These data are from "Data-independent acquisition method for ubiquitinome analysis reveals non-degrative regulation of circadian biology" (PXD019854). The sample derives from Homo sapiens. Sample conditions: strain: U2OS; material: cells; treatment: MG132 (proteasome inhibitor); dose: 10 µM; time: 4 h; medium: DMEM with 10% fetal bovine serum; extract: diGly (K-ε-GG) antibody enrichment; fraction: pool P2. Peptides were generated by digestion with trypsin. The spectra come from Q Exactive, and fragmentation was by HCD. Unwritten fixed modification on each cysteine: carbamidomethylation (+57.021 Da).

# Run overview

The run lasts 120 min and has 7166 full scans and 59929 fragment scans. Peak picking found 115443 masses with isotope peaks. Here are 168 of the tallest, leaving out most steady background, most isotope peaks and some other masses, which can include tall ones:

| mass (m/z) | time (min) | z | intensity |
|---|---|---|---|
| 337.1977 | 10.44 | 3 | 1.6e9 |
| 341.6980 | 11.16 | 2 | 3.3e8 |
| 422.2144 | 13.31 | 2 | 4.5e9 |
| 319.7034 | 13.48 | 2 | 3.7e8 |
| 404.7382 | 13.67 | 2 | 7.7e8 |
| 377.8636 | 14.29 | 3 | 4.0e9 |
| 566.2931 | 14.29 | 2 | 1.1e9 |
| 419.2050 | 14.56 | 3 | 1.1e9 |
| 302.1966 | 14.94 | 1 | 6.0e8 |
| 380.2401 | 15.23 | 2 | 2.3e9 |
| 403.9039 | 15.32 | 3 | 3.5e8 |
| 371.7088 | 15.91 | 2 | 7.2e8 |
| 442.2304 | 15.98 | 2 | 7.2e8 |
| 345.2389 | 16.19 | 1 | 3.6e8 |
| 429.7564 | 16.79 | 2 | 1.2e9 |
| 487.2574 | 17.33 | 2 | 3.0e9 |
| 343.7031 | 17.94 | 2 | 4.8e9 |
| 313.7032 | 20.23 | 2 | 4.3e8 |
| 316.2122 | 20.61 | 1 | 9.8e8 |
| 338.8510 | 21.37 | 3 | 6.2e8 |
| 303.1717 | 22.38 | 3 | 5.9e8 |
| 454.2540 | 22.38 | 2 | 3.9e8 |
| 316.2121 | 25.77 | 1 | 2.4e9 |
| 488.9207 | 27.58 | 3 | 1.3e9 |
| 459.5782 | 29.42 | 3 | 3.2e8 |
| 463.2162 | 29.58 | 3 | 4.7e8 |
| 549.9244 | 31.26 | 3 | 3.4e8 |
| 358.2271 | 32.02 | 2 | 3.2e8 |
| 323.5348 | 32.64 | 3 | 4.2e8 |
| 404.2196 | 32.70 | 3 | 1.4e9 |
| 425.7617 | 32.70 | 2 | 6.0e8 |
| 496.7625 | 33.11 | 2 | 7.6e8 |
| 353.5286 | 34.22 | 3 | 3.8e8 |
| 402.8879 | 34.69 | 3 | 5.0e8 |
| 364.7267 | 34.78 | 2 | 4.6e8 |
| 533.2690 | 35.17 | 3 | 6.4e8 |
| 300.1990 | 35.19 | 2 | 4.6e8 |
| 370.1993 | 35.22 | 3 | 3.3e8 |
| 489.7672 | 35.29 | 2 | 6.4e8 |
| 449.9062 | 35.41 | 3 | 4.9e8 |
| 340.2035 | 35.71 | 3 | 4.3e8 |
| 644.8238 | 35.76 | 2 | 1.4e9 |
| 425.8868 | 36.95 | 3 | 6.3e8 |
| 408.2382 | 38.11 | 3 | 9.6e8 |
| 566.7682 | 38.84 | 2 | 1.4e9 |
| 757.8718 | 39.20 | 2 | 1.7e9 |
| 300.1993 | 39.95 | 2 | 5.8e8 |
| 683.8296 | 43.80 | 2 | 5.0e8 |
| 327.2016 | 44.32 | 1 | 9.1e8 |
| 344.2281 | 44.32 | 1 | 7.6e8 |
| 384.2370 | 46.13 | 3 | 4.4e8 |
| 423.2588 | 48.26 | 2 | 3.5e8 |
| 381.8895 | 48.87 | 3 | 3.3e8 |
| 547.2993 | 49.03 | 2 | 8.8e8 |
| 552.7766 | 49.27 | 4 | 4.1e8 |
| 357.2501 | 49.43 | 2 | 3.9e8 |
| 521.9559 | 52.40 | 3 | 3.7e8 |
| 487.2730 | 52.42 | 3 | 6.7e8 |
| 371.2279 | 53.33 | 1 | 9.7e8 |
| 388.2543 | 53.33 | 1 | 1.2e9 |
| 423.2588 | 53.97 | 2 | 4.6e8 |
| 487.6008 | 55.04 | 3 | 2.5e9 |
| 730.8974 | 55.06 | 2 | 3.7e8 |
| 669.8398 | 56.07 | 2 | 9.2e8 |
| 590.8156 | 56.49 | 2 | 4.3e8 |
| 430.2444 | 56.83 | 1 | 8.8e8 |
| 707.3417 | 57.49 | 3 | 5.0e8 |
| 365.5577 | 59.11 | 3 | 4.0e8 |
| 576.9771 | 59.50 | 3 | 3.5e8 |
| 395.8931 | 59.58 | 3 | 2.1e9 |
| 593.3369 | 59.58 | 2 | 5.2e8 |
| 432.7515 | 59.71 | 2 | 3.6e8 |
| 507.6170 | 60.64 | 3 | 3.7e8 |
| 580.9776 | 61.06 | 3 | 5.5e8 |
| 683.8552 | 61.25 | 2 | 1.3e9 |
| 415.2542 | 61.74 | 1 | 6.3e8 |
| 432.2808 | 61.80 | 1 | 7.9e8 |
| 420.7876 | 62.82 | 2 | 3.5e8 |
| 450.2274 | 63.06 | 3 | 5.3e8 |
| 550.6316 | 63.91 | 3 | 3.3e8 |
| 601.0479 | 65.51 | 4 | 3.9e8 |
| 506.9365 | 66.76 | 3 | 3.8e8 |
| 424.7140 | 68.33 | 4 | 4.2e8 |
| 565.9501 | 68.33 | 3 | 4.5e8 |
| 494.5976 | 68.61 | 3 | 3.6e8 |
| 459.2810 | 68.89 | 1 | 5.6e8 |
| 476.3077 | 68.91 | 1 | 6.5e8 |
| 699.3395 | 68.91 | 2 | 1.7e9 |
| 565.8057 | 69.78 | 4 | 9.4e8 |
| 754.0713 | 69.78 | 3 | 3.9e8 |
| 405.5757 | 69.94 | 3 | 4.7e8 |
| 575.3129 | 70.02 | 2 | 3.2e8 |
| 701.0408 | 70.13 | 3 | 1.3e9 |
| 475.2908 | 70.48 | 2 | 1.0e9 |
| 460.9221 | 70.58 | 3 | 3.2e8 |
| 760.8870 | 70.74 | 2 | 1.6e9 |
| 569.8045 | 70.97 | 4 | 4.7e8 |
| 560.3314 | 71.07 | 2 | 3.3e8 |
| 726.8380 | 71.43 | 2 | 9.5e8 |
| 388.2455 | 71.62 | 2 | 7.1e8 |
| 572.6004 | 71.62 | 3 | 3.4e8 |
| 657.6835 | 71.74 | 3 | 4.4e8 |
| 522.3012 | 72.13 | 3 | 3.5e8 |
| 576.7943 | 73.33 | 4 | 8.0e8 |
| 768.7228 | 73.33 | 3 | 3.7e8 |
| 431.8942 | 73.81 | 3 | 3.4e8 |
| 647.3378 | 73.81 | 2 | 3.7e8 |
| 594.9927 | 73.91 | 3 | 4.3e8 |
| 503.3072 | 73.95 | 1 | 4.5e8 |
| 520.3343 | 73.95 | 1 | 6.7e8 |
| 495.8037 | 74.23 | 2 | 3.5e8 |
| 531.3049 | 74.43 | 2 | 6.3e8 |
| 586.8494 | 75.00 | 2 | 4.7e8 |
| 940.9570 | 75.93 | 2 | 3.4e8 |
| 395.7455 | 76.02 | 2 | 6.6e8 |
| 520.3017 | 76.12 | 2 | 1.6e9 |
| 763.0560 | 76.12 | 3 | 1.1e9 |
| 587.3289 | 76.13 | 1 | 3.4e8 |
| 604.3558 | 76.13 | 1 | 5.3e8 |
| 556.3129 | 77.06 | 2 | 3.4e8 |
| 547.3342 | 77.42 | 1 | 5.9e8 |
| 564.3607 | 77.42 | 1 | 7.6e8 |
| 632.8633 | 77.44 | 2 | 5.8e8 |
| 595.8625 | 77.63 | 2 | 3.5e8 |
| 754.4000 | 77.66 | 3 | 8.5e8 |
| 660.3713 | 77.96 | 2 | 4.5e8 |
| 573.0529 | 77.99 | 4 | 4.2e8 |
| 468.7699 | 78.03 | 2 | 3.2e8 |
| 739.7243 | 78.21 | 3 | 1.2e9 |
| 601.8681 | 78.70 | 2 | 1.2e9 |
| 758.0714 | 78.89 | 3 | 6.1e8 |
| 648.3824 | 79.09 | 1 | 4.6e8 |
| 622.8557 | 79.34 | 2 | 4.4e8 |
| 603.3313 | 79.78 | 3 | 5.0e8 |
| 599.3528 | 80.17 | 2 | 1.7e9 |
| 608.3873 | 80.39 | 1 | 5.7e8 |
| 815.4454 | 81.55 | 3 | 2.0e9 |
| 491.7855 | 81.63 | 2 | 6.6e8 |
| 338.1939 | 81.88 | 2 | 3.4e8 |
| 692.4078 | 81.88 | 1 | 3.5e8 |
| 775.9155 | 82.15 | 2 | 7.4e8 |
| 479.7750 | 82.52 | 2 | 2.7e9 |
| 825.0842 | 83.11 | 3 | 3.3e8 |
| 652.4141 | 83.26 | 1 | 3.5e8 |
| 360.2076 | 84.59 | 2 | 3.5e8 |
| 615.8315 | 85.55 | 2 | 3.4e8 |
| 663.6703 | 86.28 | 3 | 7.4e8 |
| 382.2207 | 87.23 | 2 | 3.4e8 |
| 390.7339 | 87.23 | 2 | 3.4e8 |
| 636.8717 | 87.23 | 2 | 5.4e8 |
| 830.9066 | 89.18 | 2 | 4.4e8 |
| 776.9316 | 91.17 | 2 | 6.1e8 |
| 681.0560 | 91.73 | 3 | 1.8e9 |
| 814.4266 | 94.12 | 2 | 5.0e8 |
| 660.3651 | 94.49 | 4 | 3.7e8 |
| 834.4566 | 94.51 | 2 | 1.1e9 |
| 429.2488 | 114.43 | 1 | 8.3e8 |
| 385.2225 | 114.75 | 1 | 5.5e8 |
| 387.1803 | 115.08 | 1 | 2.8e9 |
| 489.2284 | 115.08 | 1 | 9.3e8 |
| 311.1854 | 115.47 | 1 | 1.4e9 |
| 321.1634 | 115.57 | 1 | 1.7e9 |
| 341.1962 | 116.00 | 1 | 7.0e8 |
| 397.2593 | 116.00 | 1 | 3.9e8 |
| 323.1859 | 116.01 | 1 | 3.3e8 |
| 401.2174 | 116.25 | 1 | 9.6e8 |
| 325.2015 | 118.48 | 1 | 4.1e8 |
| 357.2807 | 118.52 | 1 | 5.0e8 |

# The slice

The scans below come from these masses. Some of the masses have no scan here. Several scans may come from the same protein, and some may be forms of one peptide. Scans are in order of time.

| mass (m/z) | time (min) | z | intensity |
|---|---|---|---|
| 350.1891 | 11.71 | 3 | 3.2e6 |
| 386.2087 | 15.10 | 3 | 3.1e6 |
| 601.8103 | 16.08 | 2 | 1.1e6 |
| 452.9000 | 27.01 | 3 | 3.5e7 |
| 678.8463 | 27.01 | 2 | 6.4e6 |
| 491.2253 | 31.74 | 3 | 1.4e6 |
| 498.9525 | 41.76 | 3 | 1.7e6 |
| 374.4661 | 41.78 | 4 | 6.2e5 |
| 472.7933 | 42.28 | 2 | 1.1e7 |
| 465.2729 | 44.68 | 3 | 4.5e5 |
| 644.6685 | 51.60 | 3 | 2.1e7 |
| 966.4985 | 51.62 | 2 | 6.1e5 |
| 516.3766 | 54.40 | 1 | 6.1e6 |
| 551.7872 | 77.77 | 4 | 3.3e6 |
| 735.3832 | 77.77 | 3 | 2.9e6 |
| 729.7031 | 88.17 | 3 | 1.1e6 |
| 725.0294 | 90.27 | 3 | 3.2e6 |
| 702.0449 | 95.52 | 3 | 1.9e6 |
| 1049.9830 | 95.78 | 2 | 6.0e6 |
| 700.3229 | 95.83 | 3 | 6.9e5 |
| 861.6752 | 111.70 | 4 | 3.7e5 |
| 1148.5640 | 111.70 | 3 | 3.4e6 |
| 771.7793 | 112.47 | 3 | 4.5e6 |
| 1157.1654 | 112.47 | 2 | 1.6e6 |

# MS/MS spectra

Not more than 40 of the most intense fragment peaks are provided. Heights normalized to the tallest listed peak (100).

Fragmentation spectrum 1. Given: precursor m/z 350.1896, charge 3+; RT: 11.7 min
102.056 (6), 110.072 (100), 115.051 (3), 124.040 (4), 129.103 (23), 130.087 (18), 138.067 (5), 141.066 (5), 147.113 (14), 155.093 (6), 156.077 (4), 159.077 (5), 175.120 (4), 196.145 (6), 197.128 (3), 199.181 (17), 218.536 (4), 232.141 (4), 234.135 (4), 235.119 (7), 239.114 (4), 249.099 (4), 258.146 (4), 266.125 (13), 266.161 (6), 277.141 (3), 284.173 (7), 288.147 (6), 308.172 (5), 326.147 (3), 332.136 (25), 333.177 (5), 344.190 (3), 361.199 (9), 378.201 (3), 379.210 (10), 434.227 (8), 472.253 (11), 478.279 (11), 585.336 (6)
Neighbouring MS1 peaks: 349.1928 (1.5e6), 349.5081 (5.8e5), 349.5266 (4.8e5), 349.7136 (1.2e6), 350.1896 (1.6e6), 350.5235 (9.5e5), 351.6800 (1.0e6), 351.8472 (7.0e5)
Likeliest peptide: HQLVHTGEK, 0.90
Fragment assignments: 102.06 = E immonium; 110.07 = H immonium; 129.10 = y1-18; 130.09 = y1-17; 141.07 = internal TG-18; 147.11 = y1; 159.08 = internal TG; 239.11 = internal HT; 249.10 = b2-17; 258.15 = y2-18; 266.13 = b2; 277.14 = y5-18(2+); 308.17 = b5(2+); 333.18 = y3; 344.19 = p-18(3+); 361.20 = b3-18; 378.20 = b7-18(2+); 379.21 = b3; 434.23 = y4; 478.28 = b4

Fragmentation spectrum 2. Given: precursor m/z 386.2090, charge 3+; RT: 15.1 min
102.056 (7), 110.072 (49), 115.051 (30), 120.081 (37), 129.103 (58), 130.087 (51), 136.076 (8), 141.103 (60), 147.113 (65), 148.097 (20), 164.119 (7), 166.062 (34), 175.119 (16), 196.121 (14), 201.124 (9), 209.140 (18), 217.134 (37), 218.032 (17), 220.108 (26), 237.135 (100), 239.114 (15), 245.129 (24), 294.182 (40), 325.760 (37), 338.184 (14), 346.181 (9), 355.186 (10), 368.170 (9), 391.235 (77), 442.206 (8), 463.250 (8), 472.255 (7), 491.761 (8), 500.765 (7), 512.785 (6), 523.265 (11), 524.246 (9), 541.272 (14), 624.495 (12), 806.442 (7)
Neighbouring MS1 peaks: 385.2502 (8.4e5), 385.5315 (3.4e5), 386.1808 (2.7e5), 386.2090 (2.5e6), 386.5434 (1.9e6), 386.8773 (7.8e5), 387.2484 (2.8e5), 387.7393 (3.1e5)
Likeliest peptide: VHTGEK(gg)PFK, 0.99
Protein: Zinc finger protein 714 (ZNF714, Q96N38) (or a close relative)
Fragment assignments: 102.06 = E immonium; 110.07 = H immonium; 120.08 = F immonium; 129.10 = y1-18; 130.09 = y1-17; 147.11 = y1; 196.12 = y3(2+); 209.14 = a2; 217.13 = internal PF-28; 237.14 = b2; 239.11 = internal HT; 245.13 = internal PF; 294.18 = y2; 338.18 = b3; 391.24 = y3; 524.25 = b5

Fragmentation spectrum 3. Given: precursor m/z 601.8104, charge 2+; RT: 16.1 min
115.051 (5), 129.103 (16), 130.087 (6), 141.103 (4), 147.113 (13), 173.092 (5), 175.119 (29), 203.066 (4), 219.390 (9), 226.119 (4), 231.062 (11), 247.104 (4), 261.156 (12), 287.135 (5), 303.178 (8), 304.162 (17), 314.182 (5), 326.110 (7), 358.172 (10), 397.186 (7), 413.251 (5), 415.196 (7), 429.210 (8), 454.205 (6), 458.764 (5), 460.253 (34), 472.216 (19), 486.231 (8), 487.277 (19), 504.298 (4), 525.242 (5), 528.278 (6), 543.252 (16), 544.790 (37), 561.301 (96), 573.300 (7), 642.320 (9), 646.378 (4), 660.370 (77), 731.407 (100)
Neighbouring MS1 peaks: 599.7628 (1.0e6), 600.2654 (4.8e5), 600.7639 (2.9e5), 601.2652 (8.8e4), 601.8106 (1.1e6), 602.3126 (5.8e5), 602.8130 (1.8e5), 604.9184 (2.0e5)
Likeliest peptide: GGDK(gg)AVTGVER, 0.99
Protein: Gamma-aminobutyric acid receptor subunit beta-3 (GABRB3, P28472)
Fragment assignments: 115.05 = b2; 175.12 = y1; 287.14 = y2-17; 304.16 = y2; 314.18 = internal K(gg)A; 358.17 = internal DK(gg); 413.25 = internal K(gg)AV; 415.20 = internal GDK(gg); 429.21 = internal DK(gg)A; 454.21 = b4-18; 460.25 = y4; 472.22 = b4; 486.23 = internal GDK(gg)A; 487.28 = y8(2+); 525.24 = b5-18; 528.28 = internal DK(gg)AV; 543.25 = b5; 544.79 = y9(2+); 561.30 = y5; 573.30 = y10(2+); 642.32 = b6; 660.37 = y6; 731.41 = y7

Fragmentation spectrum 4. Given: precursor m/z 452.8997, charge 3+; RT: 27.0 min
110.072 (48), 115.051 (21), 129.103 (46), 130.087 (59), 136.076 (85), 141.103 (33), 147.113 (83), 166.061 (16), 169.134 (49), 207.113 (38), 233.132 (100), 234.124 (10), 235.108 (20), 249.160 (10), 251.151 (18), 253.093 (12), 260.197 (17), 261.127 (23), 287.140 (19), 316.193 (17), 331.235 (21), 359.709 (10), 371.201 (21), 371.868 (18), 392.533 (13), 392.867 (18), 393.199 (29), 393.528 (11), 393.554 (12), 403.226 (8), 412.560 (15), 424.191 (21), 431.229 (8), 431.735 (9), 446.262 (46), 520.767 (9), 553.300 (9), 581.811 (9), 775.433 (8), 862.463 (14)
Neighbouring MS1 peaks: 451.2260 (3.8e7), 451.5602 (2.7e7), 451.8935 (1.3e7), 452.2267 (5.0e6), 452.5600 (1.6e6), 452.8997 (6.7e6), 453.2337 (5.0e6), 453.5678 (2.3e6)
Likeliest peptide: M(ox)IYASSK(gg)DAIK, 0.99
Protein: Cofilin-1 (CFL1, P23528) (or a close relative)
Fragment assignments: 129.10 = y1-18; 130.09 = y1-17; 136.08 = Y immonium; 147.11 = y1; 207.11 = internal YA-28; 233.13 = a2; 235.11 = internal YA; 260.20 = y2; 261.13 = b2; 331.24 = y3; 424.19 = b3; 431.23 = b4-64; 431.74 = y7(2+); 446.26 = y4; 775.43 = y6; 862.46 = y7

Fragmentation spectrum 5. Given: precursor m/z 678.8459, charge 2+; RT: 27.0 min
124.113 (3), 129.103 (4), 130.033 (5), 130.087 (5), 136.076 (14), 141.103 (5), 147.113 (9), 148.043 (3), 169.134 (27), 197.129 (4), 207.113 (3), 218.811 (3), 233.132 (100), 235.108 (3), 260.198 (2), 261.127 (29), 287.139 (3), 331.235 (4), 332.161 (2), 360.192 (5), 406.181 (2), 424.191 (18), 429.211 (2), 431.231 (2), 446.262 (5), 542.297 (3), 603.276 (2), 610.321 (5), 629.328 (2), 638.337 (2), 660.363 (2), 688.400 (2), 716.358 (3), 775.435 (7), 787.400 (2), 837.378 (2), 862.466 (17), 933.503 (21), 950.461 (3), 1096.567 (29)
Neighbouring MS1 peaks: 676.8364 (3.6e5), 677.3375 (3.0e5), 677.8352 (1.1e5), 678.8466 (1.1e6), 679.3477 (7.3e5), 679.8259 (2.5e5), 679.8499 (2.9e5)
The same neutral mass as scan 4, at another charge and at about the same time. Shared peaks include that scan's b2, b3, y1, y2, y3, y4, y6 and y7.
Likeliest peptide: M(ox)IYASSK(gg)DAIK, 0.99
Protein: Cofilin-1 (CFL1, P23528) (or a close relative)
Fragment assignments: 129.10 = y1-18; 130.09 = y1-17; 136.08 = Y immonium; 147.11 = y1; 197.13 = b2-64; 207.11 = internal YA-28; 233.13 = a2; 235.11 = internal YA; 260.20 = y2; 261.13 = b2; 331.24 = y3; 360.19 = b3-64; 406.18 = b3-18; 424.19 = b3; 429.21 = internal K(gg)DA; 431.23 = b4-64; 446.26 = y4; 542.30 = internal K(gg)DAI; 688.40 = y5; 775.44 = y6; 862.47 = y7; 933.50 = y8; 1096.57 = y9

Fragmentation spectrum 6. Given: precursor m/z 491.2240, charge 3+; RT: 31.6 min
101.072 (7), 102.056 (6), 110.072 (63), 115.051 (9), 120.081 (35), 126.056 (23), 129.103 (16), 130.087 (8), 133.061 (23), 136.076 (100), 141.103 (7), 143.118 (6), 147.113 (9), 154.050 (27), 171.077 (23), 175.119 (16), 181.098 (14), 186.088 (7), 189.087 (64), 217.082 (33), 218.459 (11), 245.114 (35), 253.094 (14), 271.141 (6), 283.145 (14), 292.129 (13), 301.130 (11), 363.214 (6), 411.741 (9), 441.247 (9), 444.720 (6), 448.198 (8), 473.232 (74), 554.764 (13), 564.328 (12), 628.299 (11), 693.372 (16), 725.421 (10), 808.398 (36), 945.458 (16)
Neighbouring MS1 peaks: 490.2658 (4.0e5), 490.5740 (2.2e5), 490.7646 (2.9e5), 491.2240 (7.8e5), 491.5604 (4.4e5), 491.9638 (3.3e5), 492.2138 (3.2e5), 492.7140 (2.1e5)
Likeliest peptide: SEFYHDEFK(gg)R, 0.99
Protein: Gigaxonin (GAN, Q9H2C0)
Fragment assignments: 102.06 = E immonium; 110.07 = H immonium; 120.08 = F immonium; 136.08 = Y immonium; 175.12 = y1; 189.09 = a2; 217.08 = b2; 253.09 = internal HD; 301.13 = internal YH; 448.20 = internal FYH; 473.23 = y6(2+); 554.76 = y7(2+); 564.33 = y3; 628.30 = y8(2+); 693.37 = y4; 808.40 = y5; 945.46 = y6

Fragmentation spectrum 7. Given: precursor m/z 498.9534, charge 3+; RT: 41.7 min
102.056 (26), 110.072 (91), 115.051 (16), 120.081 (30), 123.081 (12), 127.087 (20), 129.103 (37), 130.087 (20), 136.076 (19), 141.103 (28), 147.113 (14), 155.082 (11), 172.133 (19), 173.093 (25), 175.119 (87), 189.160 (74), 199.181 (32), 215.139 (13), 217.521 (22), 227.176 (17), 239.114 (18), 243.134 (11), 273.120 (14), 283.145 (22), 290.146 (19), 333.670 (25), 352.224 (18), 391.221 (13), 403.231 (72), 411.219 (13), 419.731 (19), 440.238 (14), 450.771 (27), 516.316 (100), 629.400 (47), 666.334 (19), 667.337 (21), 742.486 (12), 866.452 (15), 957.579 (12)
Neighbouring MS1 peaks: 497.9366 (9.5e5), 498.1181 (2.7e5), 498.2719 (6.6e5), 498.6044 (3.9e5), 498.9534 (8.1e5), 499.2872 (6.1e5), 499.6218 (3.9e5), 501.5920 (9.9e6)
Likeliest peptide: GK(gg)THSQLLIIDR, 0.99
Protein: Syntaxin-binding protein 3 (STXBP3, O00186)
Fragment assignments: 110.07 = H immonium; 175.12 = y1; 199.18 = internal LL-28; 227.18 = internal LL; 239.11 = internal TH; 273.12 = y2-17; 290.15 = y2; 403.23 = y3; 516.32 = y4; 629.40 = y5; 742.49 = y6; 866.45 = b7; 957.58 = y8

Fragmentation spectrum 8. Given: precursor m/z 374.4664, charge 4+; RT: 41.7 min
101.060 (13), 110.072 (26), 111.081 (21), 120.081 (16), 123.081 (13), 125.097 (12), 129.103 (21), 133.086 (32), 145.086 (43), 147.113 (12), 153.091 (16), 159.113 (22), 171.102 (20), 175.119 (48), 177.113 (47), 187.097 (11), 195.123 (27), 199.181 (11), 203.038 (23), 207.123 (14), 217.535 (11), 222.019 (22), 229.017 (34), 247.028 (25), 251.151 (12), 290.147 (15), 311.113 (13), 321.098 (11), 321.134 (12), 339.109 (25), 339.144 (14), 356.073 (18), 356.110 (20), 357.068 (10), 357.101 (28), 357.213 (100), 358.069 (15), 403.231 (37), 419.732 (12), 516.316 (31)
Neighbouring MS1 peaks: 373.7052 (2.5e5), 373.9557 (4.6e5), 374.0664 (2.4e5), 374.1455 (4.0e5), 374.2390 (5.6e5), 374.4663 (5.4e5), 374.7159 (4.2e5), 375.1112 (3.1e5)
Same neutral mass as scan 7, at another charge and at about the same time. The peaks in common include that scan's y1, y2, y3 and y4.
Likeliest peptide: GK(gg)THSQLLIIDR, 0.90
Protein: Syntaxin-binding protein 3 (STXBP3, O00186)
Fragment assignments: 110.07 = H immonium; 175.12 = y1; 290.15 = y2; 403.23 = y3; 516.32 = y4

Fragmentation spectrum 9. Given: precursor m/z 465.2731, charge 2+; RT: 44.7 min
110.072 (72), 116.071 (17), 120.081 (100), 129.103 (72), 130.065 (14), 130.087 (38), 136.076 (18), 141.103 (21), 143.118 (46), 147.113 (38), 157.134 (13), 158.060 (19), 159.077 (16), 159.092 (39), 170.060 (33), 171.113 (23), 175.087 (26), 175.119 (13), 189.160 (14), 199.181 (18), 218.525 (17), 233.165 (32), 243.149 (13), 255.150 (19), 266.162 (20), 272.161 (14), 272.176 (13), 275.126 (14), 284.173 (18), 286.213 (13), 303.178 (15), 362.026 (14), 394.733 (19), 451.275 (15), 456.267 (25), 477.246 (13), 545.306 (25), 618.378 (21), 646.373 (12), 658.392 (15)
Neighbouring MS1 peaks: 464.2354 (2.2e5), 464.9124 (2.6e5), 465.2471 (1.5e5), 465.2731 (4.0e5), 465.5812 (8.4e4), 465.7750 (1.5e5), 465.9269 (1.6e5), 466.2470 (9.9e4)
Likeliest peptide: SALIIEQR, 0.70 / other, 0.30
Protein: Protein Shroom2 (SHROOM2, Q13796) (or a close relative), if the peptide is right
Fragment assignments: 159.08 = b2; 175.12 = y1; 272.16 = b3; 303.18 = y2; 456.27 = p-18(2+); 545.31 = y4; 658.39 = y5

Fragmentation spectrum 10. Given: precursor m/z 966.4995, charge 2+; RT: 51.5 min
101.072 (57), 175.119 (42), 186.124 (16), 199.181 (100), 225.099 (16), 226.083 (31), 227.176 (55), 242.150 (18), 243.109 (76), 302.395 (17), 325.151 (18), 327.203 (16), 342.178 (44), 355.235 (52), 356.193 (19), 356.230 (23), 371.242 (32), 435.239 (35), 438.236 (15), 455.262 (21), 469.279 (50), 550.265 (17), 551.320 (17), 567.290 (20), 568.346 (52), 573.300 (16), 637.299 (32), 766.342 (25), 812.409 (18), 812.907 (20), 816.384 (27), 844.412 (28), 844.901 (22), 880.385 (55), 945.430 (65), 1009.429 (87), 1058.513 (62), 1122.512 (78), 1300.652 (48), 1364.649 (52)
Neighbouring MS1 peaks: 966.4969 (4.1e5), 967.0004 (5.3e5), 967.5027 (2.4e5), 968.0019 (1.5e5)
Likeliest peptide: LIQNVK(gg)IENESDM(ox)IR, 0.99
Protein: Syntaxin-binding protein 3 (STXBP3, O00186)
Fragment assignments: 101.07 = Q immonium; 175.12 = y1; 199.18 = a2; 227.18 = b2; 242.15 = internal IQ; 243.11 = internal QN; 342.18 = internal QNV; 355.24 = b3; 356.19 = internal IQN; 356.23 = internal K(gg)I; 371.24 = y3-64; 435.24 = y3; 455.26 = internal IQNV; 469.28 = b4; 550.27 = y4; 551.32 = b5-17; 568.35 = b5; 573.30 = y5-64; 637.30 = y5; 766.34 = y6; 816.38 = y7-64; 844.41 = y13-18(2+); 844.90 = y13-17(2+); 880.39 = y7; 945.43 = y8-64; 1009.43 = y8; 1058.51 = y9-64; 1122.51 = y9; 1300.65 = y10-64; 1364.65 = y10

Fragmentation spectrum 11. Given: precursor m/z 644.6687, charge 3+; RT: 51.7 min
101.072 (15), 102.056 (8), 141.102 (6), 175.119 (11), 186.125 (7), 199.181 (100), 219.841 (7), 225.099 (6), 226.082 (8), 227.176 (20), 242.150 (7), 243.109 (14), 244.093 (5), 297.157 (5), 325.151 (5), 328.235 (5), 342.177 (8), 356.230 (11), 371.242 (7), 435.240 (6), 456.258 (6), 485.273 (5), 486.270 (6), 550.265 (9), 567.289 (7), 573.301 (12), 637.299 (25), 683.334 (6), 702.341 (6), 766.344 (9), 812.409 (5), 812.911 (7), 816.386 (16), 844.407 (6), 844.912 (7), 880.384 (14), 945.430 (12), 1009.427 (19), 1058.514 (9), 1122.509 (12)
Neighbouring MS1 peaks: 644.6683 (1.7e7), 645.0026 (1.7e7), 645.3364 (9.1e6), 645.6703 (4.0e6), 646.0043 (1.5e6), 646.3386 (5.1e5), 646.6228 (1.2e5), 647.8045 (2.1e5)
The same neutral mass as scan 10, in a different charge state and at about the same time. Recurring here: scan 10's y1, y3, y4, y5, y6, y7, y8 and y9.
Likeliest peptide: LIQNVK(gg)IENESDM(ox)IR, 0.99
Protein: Syntaxin-binding protein 3 (STXBP3, O00186)
Fragment assignments: 101.07 = Q immonium; 102.06 = E immonium; 175.12 = y1; 199.18 = a2; 226.08 = internal EN-18; 227.18 = b2; 242.15 = internal IQ; 243.11 = internal QN; 244.09 = internal EN; 328.24 = internal K(gg)I-28; 342.18 = internal QNV; 356.23 = internal K(gg)I; 371.24 = y3-64; 435.24 = y3; 456.26 = internal NVK(gg); 485.27 = internal K(gg)IE; 486.27 = y4-64; 550.27 = y4; 573.30 = y5-64; 637.30 = y5; 702.34 = y6-64; 766.34 = y6; 816.39 = y7-64; 844.41 = y13-18(2+); 844.91 = y13-18(2+) 13C; 880.38 = y7; 945.43 = y8-64; 1009.43 = y8; 1058.51 = y9-64; 1122.51 = y9

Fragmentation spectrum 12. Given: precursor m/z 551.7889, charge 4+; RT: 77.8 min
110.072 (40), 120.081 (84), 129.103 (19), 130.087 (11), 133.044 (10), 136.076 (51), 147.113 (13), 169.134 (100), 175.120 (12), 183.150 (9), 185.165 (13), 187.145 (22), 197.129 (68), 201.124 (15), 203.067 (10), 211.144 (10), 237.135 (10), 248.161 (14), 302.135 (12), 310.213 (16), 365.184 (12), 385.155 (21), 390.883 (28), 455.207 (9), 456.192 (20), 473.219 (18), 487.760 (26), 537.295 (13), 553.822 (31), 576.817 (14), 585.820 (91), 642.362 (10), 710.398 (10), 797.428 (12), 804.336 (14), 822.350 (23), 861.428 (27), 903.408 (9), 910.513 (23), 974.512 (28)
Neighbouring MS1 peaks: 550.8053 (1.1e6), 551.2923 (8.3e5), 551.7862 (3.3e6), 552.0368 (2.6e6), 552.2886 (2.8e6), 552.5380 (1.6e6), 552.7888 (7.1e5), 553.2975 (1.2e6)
Likeliest peptide: QICAFSDVLPVLSM(ox)K(gg)HTK, 0.99
Protein: Protein AAR2 homolog (AAR2, Q9Y312)
Fragment assignments: 110.07 = H immonium; 120.08 = F immonium; 129.10 = y1-18; 130.09 = y1-17; 133.04 = C(cam) immonium; 147.11 = y1; 169.13 = internal PV-28; 183.15 = internal LP-28; 197.13 = internal PV; 201.12 = internal LS; 203.07 = internal SD; 211.14 = internal LP; 248.16 = y2; 302.14 = internal SDV; 310.21 = internal VLP; 385.16 = b3-17; 390.88 = y9(3+); 455.21 = b4-18; 456.19 = b4-17; 473.22 = b4; 487.76 = y7(2+); 537.30 = y8(2+); 553.82 = y9-64(2+); 576.82 = y9-18(2+); 585.82 = y9(2+); 642.36 = y10(2+); 710.40 = y5-64; 797.43 = y6-64; 804.34 = b7-18; 822.35 = b7; 861.43 = y6; 903.41 = b8-18; 910.51 = y7-64; 974.51 = y7

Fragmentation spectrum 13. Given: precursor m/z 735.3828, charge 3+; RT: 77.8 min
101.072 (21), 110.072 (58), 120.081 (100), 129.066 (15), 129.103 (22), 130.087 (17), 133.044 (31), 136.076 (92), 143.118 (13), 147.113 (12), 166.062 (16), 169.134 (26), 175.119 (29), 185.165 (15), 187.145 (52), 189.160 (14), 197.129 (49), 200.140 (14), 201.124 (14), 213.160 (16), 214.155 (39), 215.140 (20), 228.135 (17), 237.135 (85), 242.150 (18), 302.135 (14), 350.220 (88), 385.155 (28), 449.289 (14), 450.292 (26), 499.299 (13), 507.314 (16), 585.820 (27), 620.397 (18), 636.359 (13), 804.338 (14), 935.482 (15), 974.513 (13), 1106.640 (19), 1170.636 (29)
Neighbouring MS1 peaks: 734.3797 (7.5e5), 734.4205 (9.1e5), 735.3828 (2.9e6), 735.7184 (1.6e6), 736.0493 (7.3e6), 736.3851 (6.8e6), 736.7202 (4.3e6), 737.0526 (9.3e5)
Same neutral mass as scan 12, in a different charge state and at about the same time. The peaks in common include scan 12's y1, y7 and y9(2+).
Likeliest peptide: QICAFSDVLPVLSM(ox)K(gg)HTK, 0.60 / other, 0.40
Protein: Protein AAR2 homolog (AAR2, Q9Y312), if the peptide is right
Fragment assignments: 101.07 = a1; 110.07 = H immonium; 120.08 = F immonium; 129.10 = y1-18; 130.09 = y1-17; 133.04 = C(cam) immonium; 147.11 = y1; 214.16 = a2; 242.15 = b2; 302.14 = internal SDV; 385.16 = b3-17; 585.82 = y9(2+); 804.34 = b7-18; 974.51 = y7; 1106.64 = y9-64; 1170.64 = y9

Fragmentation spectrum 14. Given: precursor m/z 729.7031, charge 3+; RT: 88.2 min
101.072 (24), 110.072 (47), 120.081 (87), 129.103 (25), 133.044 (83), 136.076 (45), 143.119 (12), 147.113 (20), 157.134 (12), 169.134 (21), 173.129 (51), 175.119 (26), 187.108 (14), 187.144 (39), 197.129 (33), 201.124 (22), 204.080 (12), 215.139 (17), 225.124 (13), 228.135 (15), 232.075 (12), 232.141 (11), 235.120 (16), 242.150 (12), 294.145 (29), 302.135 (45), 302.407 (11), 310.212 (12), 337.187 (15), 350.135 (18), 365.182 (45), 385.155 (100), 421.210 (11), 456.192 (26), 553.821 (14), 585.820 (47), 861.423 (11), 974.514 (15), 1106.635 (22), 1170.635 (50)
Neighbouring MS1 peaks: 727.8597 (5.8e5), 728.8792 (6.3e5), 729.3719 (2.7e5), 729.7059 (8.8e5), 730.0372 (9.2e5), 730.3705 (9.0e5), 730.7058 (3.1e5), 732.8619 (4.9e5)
Compared with scan 12, this peptide measures about 17.04 Da lighter. Recurring here: scan 12's y1, y6, y7 and y9(2+). Moved by the same mass: that scan's b4 to 456.19.
Likeliest peptide: (pyro)-QICAFSDVLPVLSM(ox)K(gg)HTK, 0.90
Protein: Protein AAR2 homolog (AAR2, Q9Y312)
Fragment assignments: 101.07 = Q immonium; 110.07 = H immonium; 120.08 = F immonium; 129.10 = y1-18; 133.04 = C(cam) immonium; 147.11 = y1; 197.13 = a2; 225.12 = b2; 302.14 = internal SDV; 310.21 = internal VLP; 350.14 = internal FSD; 385.16 = b3; 456.19 = b4; 553.82 = y9-64(2+); 585.82 = y9(2+); 861.42 = y6; 974.51 = y7; 1106.64 = y9-64; 1170.64 = y9

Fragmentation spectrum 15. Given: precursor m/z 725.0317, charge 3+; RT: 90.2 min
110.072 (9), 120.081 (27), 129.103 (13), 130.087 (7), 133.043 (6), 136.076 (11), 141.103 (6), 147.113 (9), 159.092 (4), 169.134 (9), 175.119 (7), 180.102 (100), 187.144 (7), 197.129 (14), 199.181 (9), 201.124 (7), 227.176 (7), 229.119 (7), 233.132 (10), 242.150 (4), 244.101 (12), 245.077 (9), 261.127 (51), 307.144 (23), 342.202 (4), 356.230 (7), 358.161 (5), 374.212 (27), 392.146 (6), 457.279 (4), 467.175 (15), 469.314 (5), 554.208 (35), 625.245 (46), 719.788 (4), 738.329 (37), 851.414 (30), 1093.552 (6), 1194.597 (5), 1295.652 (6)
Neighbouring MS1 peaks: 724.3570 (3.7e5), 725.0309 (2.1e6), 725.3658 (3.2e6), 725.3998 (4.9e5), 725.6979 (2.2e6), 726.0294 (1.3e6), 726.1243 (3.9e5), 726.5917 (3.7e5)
Likeliest peptide: IM(ox)LLDEFTTK(gg)LLASCCK, 0.99
Protein: Syntaxin-binding protein 3 (STXBP3, O00186)
Fragment assignments: 120.08 = F immonium; 129.10 = y1-18; 130.09 = y1-17; 133.04 = C(cam) immonium; 147.11 = y1; 197.13 = b2-64; 199.18 = internal LL-28; 201.12 = internal LD-28; 227.18 = internal LL; 229.12 = internal LD; 233.13 = a2; 245.08 = internal DE; 261.13 = b2; 307.14 = y2; 342.20 = internal LLD; 356.23 = internal K(gg)L; 358.16 = internal LDE; 374.21 = b3; 392.15 = internal DEF; 457.28 = internal TK(gg)L; 467.18 = y3; 469.31 = internal K(gg)LL; 554.21 = y4; 625.25 = y5; 738.33 = y6; 851.41 = y7; 1093.55 = y8; 1194.60 = y9; 1295.65 = y10

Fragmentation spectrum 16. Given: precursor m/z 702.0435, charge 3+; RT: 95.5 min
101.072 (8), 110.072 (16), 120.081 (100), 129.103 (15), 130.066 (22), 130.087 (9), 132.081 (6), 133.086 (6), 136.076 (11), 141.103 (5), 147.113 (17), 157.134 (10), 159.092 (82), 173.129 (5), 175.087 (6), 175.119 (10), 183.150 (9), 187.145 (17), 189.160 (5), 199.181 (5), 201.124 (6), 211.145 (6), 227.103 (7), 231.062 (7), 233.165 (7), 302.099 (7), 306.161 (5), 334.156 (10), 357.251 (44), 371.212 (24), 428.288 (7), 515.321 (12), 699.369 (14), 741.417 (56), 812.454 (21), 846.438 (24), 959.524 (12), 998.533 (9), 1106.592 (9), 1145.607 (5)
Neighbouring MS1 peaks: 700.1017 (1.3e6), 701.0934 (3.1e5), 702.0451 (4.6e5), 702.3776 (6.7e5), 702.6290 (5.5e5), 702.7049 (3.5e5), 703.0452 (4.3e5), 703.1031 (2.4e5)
Likeliest peptide: K(gg)EDLVFIFWAPESAPLK, 0.99
Protein: Cofilin-1 (CFL1, P23528) (or a close relative)
Fragment assignments: 120.08 = F immonium; 129.10 = y1-18; 130.09 = y1-17; 147.11 = y1; 159.09 = W immonium; 183.15 = internal PL-28; 211.15 = internal PL; 227.10 = internal PE; 306.16 = internal FW-28; 334.16 = internal FW; 357.25 = y3; 371.21 = y7(2+); 428.29 = y4; 515.32 = y5; 699.37 = b5; 741.42 = y7; 812.45 = y8; 846.44 = b6; 959.52 = b7; 998.53 = y9; 1106.59 = b8; 1145.61 = y10

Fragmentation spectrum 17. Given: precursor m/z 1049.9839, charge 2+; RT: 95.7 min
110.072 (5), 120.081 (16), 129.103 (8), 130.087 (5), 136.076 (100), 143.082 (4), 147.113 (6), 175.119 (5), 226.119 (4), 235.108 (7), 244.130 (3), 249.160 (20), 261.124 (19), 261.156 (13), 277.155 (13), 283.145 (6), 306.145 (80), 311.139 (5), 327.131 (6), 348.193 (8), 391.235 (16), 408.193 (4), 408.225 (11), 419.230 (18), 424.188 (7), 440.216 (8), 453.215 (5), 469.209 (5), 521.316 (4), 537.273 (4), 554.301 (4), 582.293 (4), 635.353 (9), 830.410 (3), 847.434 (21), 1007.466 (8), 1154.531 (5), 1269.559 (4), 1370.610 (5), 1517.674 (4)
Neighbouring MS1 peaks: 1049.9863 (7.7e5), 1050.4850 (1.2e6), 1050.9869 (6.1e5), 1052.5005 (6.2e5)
Likeliest peptide: AAYIYFTDFCPDNLFNK, 0.99
Protein: Syntaxin-binding protein 3 (STXBP3, O00186)
Fragment assignments: 120.08 = F immonium; 129.10 = y1-18; 130.09 = y1-17; 136.08 = Y immonium; 143.08 = b2; 147.11 = y1; 235.11 = internal AY; 244.13 = y2-17; 249.16 = internal YI-28; 261.16 = y2; 277.16 = internal YI; 283.15 = internal YF-28; 306.15 = b3; 311.14 = internal YF; 327.13 = internal PDN; 348.19 = internal AYI; 391.24 = a4; 408.23 = y3; 419.23 = b4; 440.22 = internal YIY; 554.30 = a5; 582.29 = b5; 635.35 = y5; 830.41 = b7; 847.43 = y7; 1007.47 = y8; 1154.53 = y9; 1269.56 = y10; 1370.61 = y11; 1517.67 = y12

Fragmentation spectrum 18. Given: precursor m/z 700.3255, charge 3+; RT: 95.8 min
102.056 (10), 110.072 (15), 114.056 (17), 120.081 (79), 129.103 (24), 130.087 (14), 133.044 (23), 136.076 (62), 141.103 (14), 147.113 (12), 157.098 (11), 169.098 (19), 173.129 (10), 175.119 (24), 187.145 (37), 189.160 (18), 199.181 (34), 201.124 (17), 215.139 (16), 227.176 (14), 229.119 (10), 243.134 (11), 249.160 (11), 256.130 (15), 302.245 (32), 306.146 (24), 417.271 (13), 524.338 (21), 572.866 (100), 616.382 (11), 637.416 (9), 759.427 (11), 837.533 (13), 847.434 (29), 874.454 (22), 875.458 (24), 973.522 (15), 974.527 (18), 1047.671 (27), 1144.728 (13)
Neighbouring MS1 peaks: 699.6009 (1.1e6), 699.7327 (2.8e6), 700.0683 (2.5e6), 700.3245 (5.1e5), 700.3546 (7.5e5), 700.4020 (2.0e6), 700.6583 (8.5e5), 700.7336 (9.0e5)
Same neutral mass as scan 17, at another charge and at about the same time. Recurring here: that scan's b3, y1 and y7.
Likeliest peptide: AAYIYFTDFCPDNLFNK, 0.60 / other, 0.40
Protein: Syntaxin-binding protein 3 (STXBP3, O00186), if the peptide is right
Fragment assignments: 120.08 = F immonium; 129.10 = y1-18; 130.09 = y1-17; 133.04 = C(cam) immonium; 136.08 = Y immonium; 147.11 = y1; 306.15 = b3; 847.43 = y7

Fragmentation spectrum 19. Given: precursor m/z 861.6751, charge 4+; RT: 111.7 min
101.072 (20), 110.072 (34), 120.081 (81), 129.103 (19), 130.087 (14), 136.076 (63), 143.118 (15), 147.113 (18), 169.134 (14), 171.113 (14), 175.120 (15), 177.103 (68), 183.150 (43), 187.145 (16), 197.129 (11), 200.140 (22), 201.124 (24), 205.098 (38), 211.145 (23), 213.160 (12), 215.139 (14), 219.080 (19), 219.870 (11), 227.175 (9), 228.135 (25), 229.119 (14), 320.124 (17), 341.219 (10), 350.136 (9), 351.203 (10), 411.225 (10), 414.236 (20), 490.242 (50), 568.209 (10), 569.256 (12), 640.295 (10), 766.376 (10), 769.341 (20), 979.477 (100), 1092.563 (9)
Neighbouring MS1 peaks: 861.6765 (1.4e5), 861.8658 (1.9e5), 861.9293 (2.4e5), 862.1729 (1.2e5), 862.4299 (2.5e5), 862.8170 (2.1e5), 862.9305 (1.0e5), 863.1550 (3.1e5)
Likeliest peptide: GFDPVSTVLHELTFQAM(ox)AYDLLPIENDTYK, 0.90
Protein: Syntaxin-binding protein 3 (STXBP3, O00186)
Fragment assignments: 101.07 = Q immonium; 110.07 = H immonium; 120.08 = F immonium; 129.10 = y1-18; 130.09 = y1-17; 136.08 = Y immonium; 147.11 = y1; 169.13 = internal PV-28; 177.10 = a2; 183.15 = internal LP-28; 187.15 = internal LT-28; 197.13 = internal PV; 201.12 = internal TV; 205.10 = b2; 211.15 = internal LP; 213.16 = internal VL; 215.14 = internal LT; 219.08 = internal AM(ox); 227.18 = internal LL; 229.12 = internal DL; 320.12 = b3; 350.14 = internal AYD; 411.23 = y3; 490.24 = y8(2+); 569.26 = internal PIEND; 640.30 = y5; 769.34 = y6; 979.48 = y8; 1092.56 = y9

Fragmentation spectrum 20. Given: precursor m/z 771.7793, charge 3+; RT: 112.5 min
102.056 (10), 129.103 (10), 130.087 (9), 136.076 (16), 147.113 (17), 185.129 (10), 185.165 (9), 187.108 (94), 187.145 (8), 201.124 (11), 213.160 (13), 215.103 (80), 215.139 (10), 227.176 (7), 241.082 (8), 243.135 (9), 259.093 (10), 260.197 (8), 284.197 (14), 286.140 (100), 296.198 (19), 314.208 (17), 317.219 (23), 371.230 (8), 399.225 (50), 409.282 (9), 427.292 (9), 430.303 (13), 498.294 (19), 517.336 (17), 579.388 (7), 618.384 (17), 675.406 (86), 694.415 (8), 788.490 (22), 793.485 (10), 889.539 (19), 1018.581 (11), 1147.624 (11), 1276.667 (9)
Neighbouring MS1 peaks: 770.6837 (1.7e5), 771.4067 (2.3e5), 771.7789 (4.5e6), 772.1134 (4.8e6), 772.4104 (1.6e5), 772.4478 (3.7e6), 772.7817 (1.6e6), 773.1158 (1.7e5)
Likeliest peptide: DVALVLTVLLEEETLGTSLGLK, 0.99
Protein: Torsin-1A-interacting protein 1 (TOR1AIP1, Q5JTV8)
Fragment assignments: 102.06 = E immonium; 129.10 = y1-18; 130.09 = y1-17; 147.11 = y1; 185.13 = internal AL; 185.17 = internal LV-28; 187.11 = a2; 187.15 = internal LT-28; 201.12 = internal TV; 213.16 = internal LV; 215.10 = b2; 215.14 = internal LT; 227.18 = internal LL; 241.08 = internal EE-18; 243.14 = internal LE; 259.09 = internal EE; 260.20 = y2; 284.20 = internal VAL; 286.14 = b3; 296.20 = internal VLT-18; 314.21 = internal VLT; 317.22 = y3; 371.23 = a4; 399.23 = b4; 427.29 = internal LVLT; 430.30 = y4; 498.29 = b5; 517.34 = y5; 618.38 = y6; 675.41 = y7; 694.42 = b7-18; 788.49 = y8; 793.49 = b8-18; 889.54 = y9; 1018.58 = y10; 1147.62 = y11; 1276.67 = y12

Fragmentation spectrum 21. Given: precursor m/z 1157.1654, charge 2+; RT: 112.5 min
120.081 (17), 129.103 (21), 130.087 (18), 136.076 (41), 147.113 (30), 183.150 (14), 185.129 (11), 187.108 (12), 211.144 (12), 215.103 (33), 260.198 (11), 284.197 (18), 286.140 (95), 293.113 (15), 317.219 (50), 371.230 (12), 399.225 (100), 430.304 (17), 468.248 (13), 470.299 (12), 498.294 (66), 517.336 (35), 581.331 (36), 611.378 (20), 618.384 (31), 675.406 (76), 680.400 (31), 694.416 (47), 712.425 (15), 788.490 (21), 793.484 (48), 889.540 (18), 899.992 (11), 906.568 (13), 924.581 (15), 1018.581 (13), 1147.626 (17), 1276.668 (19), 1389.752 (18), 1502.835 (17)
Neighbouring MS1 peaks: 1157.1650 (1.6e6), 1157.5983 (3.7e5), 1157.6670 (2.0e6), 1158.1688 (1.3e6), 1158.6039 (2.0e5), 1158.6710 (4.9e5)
The same neutral mass as scan 20, at another charge and at about the same time. Shared peaks include scan 20's y5, y6, y7, y8, y9, y10, y11 and y12.
Likeliest peptide: DVALVLTVLLEEETLGTSLGLK, 0.99
Protein: Torsin-1A-interacting protein 1 (TOR1AIP1, Q5JTV8)
Fragment assignments: 129.10 = y1-18; 130.09 = y1-17; 147.11 = y1; 185.13 = internal AL; 187.11 = a2; 215.10 = b2; 260.20 = y2; 284.20 = internal VAL; 286.14 = b3; 317.22 = y3; 371.23 = a4; 399.23 = b4; 430.30 = y4; 470.30 = a5; 498.29 = b5; 517.34 = y5; 611.38 = b6; 618.38 = y6; 675.41 = y7; 694.42 = b7-18; 712.43 = b7; 788.49 = y8; 793.48 = b8-18; 889.54 = y9; 906.57 = b9-18; 924.58 = b9; 1018.58 = y10; 1147.63 = y11; 1276.67 = y12; 1389.75 = y13; 1502.84 = y14

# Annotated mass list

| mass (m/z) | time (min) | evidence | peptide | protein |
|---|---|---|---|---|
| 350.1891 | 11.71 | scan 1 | HQLVHTGEK | - |
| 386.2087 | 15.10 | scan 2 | VHTGEK(gg)PFK | ZNF714 (or a close relative) |
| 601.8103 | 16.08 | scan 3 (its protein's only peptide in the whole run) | GGDK(gg)AVTGVER | GABRB3 (rests on one peptide) |
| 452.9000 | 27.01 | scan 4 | M(ox)IYASSK(gg)DAIK | CFL1 (or a close relative) |
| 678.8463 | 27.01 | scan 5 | M(ox)IYASSK(gg)DAIK | CFL1 (or a close relative) |
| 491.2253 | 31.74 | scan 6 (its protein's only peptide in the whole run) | SEFYHDEFK(gg)R | GAN (rests on one peptide) |
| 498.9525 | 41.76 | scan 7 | GK(gg)THSQLLIIDR | STXBP3 |
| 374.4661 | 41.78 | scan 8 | GK(gg)THSQLLIIDR | STXBP3 |
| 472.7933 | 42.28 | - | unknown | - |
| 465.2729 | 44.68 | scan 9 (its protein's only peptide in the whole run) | SALIIEQR (uncertain) | SHROOM2 (or a close relative), if the peptide is right (rests on one peptide) |
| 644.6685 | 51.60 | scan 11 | LIQNVK(gg)IENESDM(ox)IR | STXBP3 |
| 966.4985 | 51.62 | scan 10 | LIQNVK(gg)IENESDM(ox)IR | STXBP3 |
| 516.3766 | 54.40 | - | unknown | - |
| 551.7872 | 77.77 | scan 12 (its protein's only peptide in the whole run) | QICAFSDVLPVLSM(ox)K(gg)HTK | AAR2 (rests on one peptide) |
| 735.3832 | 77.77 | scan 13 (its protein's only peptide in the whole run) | QICAFSDVLPVLSM(ox)K(gg)HTK (uncertain) | AAR2, if the peptide is right (rests on one peptide) |
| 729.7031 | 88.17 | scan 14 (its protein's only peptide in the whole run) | (pyro)-QICAFSDVLPVLSM(ox)K(gg)HTK | AAR2 (rests on one peptide) |
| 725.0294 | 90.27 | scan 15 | IM(ox)LLDEFTTK(gg)LLASCCK | STXBP3 |
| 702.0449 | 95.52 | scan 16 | K(gg)EDLVFIFWAPESAPLK | CFL1 (or a close relative) |
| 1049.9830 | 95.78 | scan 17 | AAYIYFTDFCPDNLFNK | STXBP3 |
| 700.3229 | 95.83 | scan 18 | AAYIYFTDFCPDNLFNK (uncertain) | STXBP3, if the peptide is right |
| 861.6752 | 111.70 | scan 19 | GFDPVSTVLHELTFQAM(ox)AYDLLPIENDTYK | STXBP3 |
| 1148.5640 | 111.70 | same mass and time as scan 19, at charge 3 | GFDPVSTVLHELTFQAM(ox)AYDLLPIENDTYK | STXBP3 |
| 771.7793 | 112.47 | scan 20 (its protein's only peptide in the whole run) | DVALVLTVLLEEETLGTSLGLK | TOR1AIP1 (rests on one peptide) |
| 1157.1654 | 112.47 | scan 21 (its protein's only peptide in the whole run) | DVALVLTVLLEEETLGTSLGLK | TOR1AIP1 (rests on one peptide) |

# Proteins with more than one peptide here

- Scans 4, 5 and 16: 2 peptides of Cofilin-1 (CFL1, P23528). These scans cover residues 96-112 and 115-125 of its 166 residues. Each could also come from a close relative.
- Scans 7, 8, 10, 11, 15, 17 and 19: 5 peptides of Syntaxin-binding protein 3 (STXBP3, O00186). These scans cover residues 34-50, 105-121, 229-270 and 426-440 of its 592 residues. Scan 18 may belong here too.